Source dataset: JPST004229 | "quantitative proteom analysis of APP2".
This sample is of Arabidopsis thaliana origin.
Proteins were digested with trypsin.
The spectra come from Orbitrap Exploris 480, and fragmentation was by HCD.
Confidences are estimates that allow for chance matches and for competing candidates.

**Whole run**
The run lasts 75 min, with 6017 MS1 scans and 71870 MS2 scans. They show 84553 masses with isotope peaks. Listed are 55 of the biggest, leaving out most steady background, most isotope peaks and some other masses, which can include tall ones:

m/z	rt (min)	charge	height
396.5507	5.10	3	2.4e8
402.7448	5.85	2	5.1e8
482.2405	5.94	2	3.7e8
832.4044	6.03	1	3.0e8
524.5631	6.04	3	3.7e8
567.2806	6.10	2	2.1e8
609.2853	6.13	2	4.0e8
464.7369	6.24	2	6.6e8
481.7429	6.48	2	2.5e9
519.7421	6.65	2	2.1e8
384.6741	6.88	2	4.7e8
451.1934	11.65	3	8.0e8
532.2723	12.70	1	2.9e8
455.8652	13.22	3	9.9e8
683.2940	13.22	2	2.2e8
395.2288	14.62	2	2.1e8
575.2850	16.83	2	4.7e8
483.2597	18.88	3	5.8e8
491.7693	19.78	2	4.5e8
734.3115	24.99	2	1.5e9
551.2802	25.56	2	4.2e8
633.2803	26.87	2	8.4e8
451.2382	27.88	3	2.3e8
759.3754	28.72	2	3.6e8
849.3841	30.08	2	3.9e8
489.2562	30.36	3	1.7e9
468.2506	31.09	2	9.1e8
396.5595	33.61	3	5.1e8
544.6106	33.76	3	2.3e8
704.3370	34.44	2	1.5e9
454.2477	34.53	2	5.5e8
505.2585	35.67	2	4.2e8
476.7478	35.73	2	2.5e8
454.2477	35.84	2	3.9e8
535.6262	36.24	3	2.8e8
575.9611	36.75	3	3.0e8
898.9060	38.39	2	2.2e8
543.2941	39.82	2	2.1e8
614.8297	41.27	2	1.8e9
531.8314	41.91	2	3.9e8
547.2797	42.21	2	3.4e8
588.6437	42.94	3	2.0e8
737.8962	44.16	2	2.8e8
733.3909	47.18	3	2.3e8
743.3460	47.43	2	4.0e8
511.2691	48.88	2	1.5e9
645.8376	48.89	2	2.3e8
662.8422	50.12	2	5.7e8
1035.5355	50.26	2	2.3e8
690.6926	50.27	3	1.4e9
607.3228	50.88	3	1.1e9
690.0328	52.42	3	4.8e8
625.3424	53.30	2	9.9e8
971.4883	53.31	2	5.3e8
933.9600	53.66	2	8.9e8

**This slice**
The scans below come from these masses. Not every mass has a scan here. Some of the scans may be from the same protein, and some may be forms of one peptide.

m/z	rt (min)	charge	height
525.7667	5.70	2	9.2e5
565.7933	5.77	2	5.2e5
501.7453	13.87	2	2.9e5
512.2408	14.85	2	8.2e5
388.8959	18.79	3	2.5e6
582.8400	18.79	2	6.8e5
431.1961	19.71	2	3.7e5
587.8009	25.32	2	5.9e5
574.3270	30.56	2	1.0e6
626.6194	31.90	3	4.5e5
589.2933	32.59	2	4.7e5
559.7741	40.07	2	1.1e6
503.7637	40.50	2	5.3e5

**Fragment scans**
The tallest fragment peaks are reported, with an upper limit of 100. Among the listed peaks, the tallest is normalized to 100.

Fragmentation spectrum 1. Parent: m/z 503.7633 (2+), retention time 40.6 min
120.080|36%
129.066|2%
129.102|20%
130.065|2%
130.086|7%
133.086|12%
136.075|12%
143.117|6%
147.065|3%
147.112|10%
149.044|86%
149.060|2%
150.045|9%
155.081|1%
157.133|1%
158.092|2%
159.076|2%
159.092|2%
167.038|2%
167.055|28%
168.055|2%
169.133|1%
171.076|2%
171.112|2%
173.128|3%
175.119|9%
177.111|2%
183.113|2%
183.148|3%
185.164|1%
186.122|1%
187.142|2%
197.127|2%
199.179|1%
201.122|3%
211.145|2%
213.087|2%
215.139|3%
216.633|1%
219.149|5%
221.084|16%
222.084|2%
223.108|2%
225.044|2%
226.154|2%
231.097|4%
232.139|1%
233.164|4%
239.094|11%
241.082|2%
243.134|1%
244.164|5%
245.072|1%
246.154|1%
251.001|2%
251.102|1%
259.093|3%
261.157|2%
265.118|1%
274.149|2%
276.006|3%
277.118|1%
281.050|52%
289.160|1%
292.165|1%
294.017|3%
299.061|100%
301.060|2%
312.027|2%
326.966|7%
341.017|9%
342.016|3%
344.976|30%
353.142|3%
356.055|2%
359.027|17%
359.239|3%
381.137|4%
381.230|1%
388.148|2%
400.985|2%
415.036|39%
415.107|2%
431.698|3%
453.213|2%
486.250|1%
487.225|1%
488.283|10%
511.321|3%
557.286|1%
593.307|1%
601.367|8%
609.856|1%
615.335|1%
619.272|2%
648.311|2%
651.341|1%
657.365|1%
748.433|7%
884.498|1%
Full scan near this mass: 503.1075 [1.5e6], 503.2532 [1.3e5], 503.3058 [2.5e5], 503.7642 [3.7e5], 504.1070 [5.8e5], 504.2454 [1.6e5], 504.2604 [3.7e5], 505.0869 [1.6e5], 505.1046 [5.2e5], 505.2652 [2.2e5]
Best candidate: EEFIELAR
Confidence in the match: 90%
Source protein: 3-ketoacyl-CoA synthase 10 (FDH, Q570B4)
Labelled peaks:
imm. F: 120.08
y1-NH3: 158.09
y1: 175.12
a2: 231.10
b2-H2O: 241.08
y2: 246.15
b2: 259.09
y3: 359.24
b3-H2O: 388.15
y4: 488.28
y5: 601.37
y6: 748.43

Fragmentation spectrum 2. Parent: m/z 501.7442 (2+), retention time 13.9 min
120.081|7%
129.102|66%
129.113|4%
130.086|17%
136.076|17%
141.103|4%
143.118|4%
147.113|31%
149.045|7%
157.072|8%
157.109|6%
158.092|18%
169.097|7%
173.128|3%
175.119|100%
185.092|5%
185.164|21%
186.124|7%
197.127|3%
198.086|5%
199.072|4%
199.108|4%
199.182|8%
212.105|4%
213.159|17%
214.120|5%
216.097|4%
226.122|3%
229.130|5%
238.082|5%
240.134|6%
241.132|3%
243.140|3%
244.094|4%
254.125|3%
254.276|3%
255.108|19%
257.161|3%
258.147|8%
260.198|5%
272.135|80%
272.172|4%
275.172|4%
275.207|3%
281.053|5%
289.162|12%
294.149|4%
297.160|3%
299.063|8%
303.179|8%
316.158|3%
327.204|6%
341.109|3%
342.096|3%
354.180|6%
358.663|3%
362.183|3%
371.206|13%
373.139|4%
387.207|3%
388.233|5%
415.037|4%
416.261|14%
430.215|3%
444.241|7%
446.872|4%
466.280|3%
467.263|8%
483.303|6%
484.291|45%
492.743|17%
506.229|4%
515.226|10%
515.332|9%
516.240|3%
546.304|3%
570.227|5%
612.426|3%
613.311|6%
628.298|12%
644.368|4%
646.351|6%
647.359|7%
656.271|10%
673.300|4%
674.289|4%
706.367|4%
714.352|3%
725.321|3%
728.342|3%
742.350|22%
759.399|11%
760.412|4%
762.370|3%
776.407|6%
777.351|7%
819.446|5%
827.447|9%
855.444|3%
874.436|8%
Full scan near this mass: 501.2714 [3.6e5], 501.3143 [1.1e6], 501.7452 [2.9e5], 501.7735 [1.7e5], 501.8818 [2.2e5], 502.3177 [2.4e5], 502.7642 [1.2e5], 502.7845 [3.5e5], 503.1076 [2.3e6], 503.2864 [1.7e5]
Best candidate: QDDEVIQR
Confidence in the match: 99%
Source protein: Zinc-finger homeodomain protein 1 (ZHD1, Q9FKP8)
Labelled peaks:
imm. R: 129.11
y1-H2O: 157.11
y1-NH3: 158.09
y1: 175.12
a2: 216.10
b2: 244.09
y2: 303.18
b3-H2O: 341.11
b3-NH3: 342.10
y3: 416.26
prec-H2O^2+: 492.74
y4: 515.33
y5: 644.37
y6: 759.40
y7: 874.44

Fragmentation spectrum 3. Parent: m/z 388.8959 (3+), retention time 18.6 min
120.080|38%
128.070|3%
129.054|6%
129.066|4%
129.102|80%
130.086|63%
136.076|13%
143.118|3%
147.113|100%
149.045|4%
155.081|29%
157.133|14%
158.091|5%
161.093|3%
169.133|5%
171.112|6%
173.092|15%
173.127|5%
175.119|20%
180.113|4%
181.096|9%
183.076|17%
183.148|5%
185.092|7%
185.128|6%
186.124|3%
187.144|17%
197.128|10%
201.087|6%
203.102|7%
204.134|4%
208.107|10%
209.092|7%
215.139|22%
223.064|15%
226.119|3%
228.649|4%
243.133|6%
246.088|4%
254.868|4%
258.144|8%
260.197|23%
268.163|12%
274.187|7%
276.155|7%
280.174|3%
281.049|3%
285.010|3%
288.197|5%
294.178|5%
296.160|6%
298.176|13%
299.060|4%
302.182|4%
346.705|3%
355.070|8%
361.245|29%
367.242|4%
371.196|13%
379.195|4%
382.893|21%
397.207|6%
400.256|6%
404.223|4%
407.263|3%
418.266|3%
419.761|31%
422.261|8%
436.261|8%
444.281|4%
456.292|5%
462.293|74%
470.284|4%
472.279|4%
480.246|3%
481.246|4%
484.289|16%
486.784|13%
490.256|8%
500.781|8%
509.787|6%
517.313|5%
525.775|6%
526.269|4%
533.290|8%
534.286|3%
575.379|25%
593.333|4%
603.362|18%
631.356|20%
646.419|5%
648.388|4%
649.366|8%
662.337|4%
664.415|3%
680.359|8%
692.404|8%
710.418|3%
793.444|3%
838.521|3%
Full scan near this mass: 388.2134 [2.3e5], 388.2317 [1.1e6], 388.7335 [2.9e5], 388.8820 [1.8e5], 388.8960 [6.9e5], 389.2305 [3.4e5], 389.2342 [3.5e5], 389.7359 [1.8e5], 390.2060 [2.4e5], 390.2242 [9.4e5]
Best candidate: QPTPLRPVEK
Confidence in the match: 95%
Source protein: NAD(P)H-quinone oxidoreductase subunit M, chloroplastic (ndhM, Q2V2S7)
Labelled peaks:
y1-H2O: 129.10
y1-NH3: 130.09
y1: 147.11
b2-H2O: 208.11
b2-NH3: 209.09
b2: 226.12
y2-H2O: 258.14
y2: 276.16
y7^3+: 280.17
int. PTP: 296.16
prec-H2O^3+: 382.89
y7^2+: 419.76
b8-H2O^2+: 436.26
y8^2+: 470.28
y4: 472.28
b9-H2O^2+: 500.78
b9^2+: 509.79
int. PLRPVE: 692.40
y7: 838.52

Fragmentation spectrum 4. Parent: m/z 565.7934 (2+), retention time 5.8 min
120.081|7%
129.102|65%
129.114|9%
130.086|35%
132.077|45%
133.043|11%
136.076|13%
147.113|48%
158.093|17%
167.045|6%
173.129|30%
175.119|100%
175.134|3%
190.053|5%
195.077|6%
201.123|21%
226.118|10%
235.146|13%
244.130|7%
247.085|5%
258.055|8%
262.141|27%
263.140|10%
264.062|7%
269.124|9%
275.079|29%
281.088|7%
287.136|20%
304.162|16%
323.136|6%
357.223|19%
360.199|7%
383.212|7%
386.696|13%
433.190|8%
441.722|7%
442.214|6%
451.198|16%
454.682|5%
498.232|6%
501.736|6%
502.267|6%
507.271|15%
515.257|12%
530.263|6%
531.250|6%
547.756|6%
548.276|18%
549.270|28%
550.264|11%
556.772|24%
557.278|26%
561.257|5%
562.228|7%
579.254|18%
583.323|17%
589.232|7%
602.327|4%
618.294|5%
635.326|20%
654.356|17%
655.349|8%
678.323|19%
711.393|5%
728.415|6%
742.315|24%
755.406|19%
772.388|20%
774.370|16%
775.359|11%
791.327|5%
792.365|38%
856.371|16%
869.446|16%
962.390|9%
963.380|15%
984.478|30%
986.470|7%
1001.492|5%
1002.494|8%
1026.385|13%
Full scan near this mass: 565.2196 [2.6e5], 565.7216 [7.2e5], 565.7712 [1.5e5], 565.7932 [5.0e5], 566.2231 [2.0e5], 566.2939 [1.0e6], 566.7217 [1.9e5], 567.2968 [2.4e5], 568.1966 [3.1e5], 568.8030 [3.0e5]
Best candidate: SIRPEATNDK
Confidence in the match: 99%
Source protein: Translocase of chloroplast 159, chloroplastic (TOC159, O81283)
Labelled peaks:
y1-H2O: 129.10
imm. R: 129.11
y1-NH3: 130.09
y1: 147.11
a2: 173.13
b2: 201.12
y2-H2O: 244.13
y2: 262.14
int. ATN-H2O: 269.12
int. ATN: 287.14
b3: 357.22
y5-H2O: 530.26
y5-NH3: 531.25
y5: 548.28
prec-NH3^2+: 557.28
b5: 583.32
b6: 654.36
b7: 755.41
y7: 774.37
b8: 869.45
b9: 984.48

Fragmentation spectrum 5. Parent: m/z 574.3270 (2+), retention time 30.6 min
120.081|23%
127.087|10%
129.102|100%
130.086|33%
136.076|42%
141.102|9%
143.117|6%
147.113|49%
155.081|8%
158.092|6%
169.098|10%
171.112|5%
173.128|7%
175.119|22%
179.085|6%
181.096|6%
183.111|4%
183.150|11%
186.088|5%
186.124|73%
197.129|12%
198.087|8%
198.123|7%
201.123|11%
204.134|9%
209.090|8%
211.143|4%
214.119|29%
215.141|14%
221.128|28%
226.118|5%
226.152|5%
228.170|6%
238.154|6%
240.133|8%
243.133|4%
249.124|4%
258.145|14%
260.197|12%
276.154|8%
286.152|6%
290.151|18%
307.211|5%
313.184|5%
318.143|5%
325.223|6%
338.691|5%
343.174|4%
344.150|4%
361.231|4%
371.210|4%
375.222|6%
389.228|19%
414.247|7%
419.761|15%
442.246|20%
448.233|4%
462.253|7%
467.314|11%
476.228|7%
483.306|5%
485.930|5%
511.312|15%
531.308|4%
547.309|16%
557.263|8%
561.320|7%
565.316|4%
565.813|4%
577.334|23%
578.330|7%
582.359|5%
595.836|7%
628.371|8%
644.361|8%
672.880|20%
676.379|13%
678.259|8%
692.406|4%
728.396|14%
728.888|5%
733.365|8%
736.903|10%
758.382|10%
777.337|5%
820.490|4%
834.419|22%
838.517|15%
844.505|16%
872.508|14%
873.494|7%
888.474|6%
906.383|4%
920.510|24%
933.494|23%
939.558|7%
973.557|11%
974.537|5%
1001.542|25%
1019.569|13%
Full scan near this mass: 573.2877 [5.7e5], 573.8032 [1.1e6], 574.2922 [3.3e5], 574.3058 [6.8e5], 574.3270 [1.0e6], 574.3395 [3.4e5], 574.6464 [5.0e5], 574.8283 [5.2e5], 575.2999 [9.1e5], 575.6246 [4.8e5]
Compared with scan 3, the neutral mass is about 17.03 Da lighter. Shared peaks include scan 3's y1, y2, y7 and y7^2+. Moved by the same mass: scan 3's b2 to 209.09.
Best candidate: (pyro)-QPTPLRPVEK
Confidence in the match: 99%
Source protein: NAD(P)H-quinone oxidoreductase subunit M, chloroplastic (ndhM, Q2V2S7)
Labelled peaks:
y1-H2O: 129.10
y1-NH3: 130.09
y1: 147.11
a2: 181.10
b2: 209.09
y2-H2O: 258.15
y2: 276.15
b6^2+: 338.69
y3: 375.22
y7^2+: 419.76
prec-H2O^2+: 565.32
prec-NH3^2+: 565.81
y5: 628.37
b6: 676.38
int. PLRPVE: 692.41
y7-H2O: 820.49
y7: 838.52
a8: 844.51
b8: 872.51
y8: 939.56
b9: 1001.54
y9-NH3: 1019.57
Another precursor seems to contribute: NVVTGDVSDLK, 2+, precursor 573.80. Ions: b2 214.12, y2 260.20, b3 313.18, y4 462.25, y5 561.32, y8 834.42

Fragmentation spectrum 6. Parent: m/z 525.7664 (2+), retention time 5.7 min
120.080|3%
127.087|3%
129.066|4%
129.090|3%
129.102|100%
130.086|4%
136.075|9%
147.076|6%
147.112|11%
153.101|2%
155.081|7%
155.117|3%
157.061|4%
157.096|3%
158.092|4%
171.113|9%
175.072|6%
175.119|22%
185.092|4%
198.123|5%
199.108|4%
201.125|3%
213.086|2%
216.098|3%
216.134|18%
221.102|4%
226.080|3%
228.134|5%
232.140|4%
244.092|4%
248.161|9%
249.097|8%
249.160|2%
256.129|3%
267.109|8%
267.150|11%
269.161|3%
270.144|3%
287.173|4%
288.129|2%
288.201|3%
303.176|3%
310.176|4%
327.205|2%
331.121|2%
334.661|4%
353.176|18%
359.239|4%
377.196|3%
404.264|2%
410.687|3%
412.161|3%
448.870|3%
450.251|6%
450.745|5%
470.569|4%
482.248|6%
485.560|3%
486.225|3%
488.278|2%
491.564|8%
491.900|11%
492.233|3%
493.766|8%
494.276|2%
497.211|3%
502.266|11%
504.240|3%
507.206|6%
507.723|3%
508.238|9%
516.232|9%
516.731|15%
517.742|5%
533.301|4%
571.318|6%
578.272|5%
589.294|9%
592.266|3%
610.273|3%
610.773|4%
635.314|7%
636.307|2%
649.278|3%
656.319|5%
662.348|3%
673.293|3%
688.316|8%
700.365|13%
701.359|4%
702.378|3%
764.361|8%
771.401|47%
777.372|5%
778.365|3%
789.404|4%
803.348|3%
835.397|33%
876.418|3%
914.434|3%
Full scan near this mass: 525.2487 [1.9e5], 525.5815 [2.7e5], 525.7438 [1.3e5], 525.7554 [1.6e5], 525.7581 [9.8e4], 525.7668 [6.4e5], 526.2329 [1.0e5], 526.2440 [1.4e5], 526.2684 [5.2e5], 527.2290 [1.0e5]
Best candidate: SKAEM(ox)EALR
Confidence in the match: 99%
Source protein: hypothetical protein (AT9943_LOCUS5496, A0A7G2E7B3)
Labelled peaks:
y1-NH3: 158.09
y1: 175.12
b2-H2O: 198.12
b2-NH3: 199.11
b2: 216.13
b3-H2O: 269.16
b3-NH3: 270.14
b3: 287.17
y2: 288.20
y3: 359.24
y8-CH4SO^2+: 450.25
y8^2+: 482.25
y4: 488.28
prec-CH4SO^2+: 493.77
y5-CH4SO: 571.32
y5: 635.31
y6-CH4SO: 700.37
y6: 764.36
y7-CH4SO: 771.40
y7: 835.40
b8: 876.42
Another precursor seems to contribute: TPGVM(ox)GTHDEETRK, 3+, precursor 525.25. Ions: y1 147.11, b3 256.13, y3 404.26, y4 533.30, y5 662.35, y6 777.37, y7 914.43

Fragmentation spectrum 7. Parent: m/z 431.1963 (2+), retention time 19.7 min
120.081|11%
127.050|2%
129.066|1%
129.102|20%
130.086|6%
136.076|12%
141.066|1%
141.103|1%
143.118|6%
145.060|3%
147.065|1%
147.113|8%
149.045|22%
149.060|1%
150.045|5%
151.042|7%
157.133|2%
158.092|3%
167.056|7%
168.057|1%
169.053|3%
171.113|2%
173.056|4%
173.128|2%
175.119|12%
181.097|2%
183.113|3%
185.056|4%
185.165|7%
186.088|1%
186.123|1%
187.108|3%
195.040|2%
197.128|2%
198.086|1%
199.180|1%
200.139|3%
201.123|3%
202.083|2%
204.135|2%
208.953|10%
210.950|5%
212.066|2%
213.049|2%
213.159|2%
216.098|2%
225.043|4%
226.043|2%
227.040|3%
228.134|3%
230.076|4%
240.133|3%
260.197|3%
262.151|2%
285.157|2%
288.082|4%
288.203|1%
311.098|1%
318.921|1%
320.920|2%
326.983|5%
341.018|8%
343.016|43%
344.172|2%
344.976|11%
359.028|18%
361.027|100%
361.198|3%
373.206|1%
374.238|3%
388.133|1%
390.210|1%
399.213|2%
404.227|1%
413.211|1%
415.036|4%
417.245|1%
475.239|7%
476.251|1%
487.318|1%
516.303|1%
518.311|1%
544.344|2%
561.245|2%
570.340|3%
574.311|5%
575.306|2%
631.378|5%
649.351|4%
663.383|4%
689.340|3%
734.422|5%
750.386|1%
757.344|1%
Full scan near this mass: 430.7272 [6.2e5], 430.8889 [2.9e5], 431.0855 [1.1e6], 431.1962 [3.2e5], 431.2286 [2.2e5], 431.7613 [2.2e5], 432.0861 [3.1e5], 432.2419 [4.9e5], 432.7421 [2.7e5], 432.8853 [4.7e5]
Best candidate: DGDVNWR
Confidence in the match: 90%
Source protein: hypothetical protein (AT9943_LOCUS5496, A0A7G2E7B3)
Labelled peaks:
a2: 145.06
y1-NH3: 158.09
b2: 173.06
y1: 175.12
b3: 288.08
y2-NH3: 344.17
y2: 361.20
y3: 475.24
y4: 574.31
y5: 689.34

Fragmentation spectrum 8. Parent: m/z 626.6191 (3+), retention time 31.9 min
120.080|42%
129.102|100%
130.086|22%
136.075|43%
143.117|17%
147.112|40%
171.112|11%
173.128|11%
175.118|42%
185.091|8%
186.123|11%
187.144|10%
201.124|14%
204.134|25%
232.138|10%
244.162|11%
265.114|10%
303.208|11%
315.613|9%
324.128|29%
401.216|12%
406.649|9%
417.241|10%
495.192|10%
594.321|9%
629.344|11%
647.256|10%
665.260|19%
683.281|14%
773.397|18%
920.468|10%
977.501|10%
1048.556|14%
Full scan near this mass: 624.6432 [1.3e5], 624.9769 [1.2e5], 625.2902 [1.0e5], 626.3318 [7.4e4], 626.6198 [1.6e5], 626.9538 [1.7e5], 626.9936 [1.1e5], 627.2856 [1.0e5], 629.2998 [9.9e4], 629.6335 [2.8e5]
Best candidate: HGENGSTM(ox)AGFDIQNVGK
Confidence in the match: 99%
Source protein: Translocase of chloroplast 159, chloroplastic (TOC159, O81283)
Labelled peaks:
imm. F: 120.08
y1-H2O: 129.10
y1-NH3: 130.09
y1: 147.11
y2-H2O: 186.12
y2: 204.13
y3: 303.21
b3: 324.13
b8-H2O^2+: 406.65
y4: 417.24
b5: 495.19
b7-H2O: 665.26
b7: 683.28
y8: 920.47
y9: 977.50
y10: 1048.56

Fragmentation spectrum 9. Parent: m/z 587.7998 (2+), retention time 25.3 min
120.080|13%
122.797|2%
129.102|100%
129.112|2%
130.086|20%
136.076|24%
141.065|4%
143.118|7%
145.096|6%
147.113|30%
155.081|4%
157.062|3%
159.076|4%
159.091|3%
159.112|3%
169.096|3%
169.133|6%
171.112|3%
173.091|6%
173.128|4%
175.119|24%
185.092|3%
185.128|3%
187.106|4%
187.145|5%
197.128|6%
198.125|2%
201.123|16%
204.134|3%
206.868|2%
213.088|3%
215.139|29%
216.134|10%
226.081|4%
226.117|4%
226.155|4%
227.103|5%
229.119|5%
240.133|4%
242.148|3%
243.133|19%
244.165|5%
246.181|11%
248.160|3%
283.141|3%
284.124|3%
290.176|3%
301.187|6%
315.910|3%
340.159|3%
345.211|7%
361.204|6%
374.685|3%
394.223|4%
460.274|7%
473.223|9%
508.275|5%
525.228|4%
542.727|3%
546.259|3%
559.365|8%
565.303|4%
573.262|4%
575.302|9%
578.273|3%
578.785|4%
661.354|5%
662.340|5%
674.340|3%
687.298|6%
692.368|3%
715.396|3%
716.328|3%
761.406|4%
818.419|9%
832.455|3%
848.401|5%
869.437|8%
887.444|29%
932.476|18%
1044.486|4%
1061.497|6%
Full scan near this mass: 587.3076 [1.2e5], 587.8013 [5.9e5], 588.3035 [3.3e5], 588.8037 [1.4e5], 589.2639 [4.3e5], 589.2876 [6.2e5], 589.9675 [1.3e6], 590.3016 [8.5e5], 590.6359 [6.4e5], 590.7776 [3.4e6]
Best candidate: IENGSVDVDVK
Confidence in the match: 99%
Source protein: Translocase of chloroplast 159, chloroplastic (TOC159, O81283)
Labelled peaks:
y1-H2O: 129.10
y1-NH3: 130.09
y1: 147.11
a2: 215.14
b2: 243.13
y2: 246.18
y3: 361.20
y4: 460.27
y5: 575.30
prec-H2O^2+: 578.79
y7: 761.41
y8: 818.42
y9: 932.48
y10-NH3: 1044.49
y10: 1061.50

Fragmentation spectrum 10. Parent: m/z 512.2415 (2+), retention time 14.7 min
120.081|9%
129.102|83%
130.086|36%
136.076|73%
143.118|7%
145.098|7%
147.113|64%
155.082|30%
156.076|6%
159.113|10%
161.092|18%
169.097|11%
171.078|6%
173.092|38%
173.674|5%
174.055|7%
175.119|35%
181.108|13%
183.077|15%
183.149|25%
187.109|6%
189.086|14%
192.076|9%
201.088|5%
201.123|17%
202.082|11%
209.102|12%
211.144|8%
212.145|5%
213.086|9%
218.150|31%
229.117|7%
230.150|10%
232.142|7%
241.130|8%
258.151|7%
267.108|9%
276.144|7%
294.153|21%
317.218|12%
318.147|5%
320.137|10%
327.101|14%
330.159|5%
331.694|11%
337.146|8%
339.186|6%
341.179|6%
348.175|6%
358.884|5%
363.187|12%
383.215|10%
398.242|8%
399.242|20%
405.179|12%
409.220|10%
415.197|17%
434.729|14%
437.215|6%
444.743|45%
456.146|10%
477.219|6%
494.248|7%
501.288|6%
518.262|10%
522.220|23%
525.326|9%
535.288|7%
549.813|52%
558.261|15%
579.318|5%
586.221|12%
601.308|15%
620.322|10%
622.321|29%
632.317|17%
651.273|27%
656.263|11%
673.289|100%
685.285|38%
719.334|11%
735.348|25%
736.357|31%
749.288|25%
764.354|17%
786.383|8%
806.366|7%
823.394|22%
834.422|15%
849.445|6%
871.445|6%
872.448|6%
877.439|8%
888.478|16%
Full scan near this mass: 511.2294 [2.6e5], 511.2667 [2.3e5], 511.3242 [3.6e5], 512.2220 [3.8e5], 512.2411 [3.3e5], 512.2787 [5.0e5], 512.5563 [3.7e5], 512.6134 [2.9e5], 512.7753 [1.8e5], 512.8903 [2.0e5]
Best candidate: EASNSW(diox)VAK
Confidence in the match: 90%
Source protein: Photosystem II repair protein PSB27-H1, chloroplastic (PSB27-1, Q9LR64)
Labelled peaks:
y1-H2O: 129.10
y1-NH3: 130.09
y1: 147.11
a2: 173.09
b2-H2O: 183.08
b2: 201.09
y2-NH3: 201.12
y2: 218.15
y3: 317.22
int. SW(diox)V: 405.18
y4-NH3: 518.26
y4: 535.29
y5: 622.32
y6-NH3: 719.33
y6: 736.36
y7-NH3: 806.37
y7: 823.39

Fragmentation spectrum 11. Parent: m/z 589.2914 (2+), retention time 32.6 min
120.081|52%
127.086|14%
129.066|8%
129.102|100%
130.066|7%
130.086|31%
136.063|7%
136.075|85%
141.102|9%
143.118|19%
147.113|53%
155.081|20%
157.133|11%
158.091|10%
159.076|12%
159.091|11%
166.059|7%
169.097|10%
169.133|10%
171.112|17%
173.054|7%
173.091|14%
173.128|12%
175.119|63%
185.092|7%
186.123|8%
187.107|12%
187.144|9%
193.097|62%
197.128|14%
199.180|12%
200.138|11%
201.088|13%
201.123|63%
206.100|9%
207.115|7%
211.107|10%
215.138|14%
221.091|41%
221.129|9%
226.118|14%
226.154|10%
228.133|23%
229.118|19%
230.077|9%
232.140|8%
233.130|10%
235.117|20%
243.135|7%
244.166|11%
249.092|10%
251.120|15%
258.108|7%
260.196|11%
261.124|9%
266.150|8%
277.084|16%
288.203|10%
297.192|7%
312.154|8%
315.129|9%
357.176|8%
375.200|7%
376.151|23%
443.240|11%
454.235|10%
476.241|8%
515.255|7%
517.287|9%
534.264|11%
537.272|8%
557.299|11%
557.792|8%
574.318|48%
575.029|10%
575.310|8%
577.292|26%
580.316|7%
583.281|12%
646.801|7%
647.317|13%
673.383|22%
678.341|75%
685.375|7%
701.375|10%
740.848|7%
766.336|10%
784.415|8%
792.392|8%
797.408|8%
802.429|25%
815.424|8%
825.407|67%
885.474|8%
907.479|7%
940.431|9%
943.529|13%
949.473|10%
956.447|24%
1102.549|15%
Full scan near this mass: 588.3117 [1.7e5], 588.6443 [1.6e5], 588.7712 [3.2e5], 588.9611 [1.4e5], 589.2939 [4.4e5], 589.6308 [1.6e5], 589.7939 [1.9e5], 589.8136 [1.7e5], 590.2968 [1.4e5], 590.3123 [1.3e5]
Best candidate: DLM(ox)EVGGEALK
Confidence in the match: 99%
Source protein: 3-ketoacyl-CoA synthase 10 (FDH, Q570B4)
Labelled peaks:
y1-H2O: 129.10
y1-NH3: 130.09
y1: 147.11
a2: 201.12
b2-H2O: 211.11
b2: 229.12
y2: 260.20
b3-CH4SO: 312.15
b3: 376.15
y6: 574.32
y7: 673.38
y8-H2O: 784.42
y8: 802.43
y9: 949.47

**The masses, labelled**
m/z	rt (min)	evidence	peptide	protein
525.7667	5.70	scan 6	SKAEM(ox)EALR	hypothetical protein (A0A7G2E7B3)
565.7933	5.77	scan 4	SIRPEATNDK	TOC159
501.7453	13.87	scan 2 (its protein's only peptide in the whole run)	QDDEVIQR	ZHD1 (rests on one peptide)
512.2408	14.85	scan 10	EASNSW(diox)VAK	PSB27-1
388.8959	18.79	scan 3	QPTPLRPVEK	ndhM
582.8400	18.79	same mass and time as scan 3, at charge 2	QPTPLRPVEK	ndhM
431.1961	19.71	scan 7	DGDVNWR	hypothetical protein (A0A7G2E7B3)
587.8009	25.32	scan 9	IENGSVDVDVK	TOC159
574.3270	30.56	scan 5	(pyro)-QPTPLRPVEK	ndhM
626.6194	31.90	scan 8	HGENGSTM(ox)AGFDIQNVGK	TOC159
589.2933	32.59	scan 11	DLM(ox)EVGGEALK	FDH
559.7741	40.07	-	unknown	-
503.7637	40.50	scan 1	EEFIELAR	FDH

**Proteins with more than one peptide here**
- Scans 1 and 11: 2 peptides of 3-ketoacyl-CoA synthase 10 (FDH, Q570B4). These scans cover residues 140-147 and 364-374 of its 550 residues.
- Scans 4, 8 and 9: 3 peptides of Translocase of chloroplast 159, chloroplastic (TOC159, O81283). These scans cover residues 158-168, 1315-1332 and 1490-1499 of its 1503 residues.
- Scans 6 and 7: 2 peptides of hypothetical protein (AT9943_LOCUS5496, A0A7G2E7B3). These scans cover residues 786-792 and 995-1003 of its 1043 residues.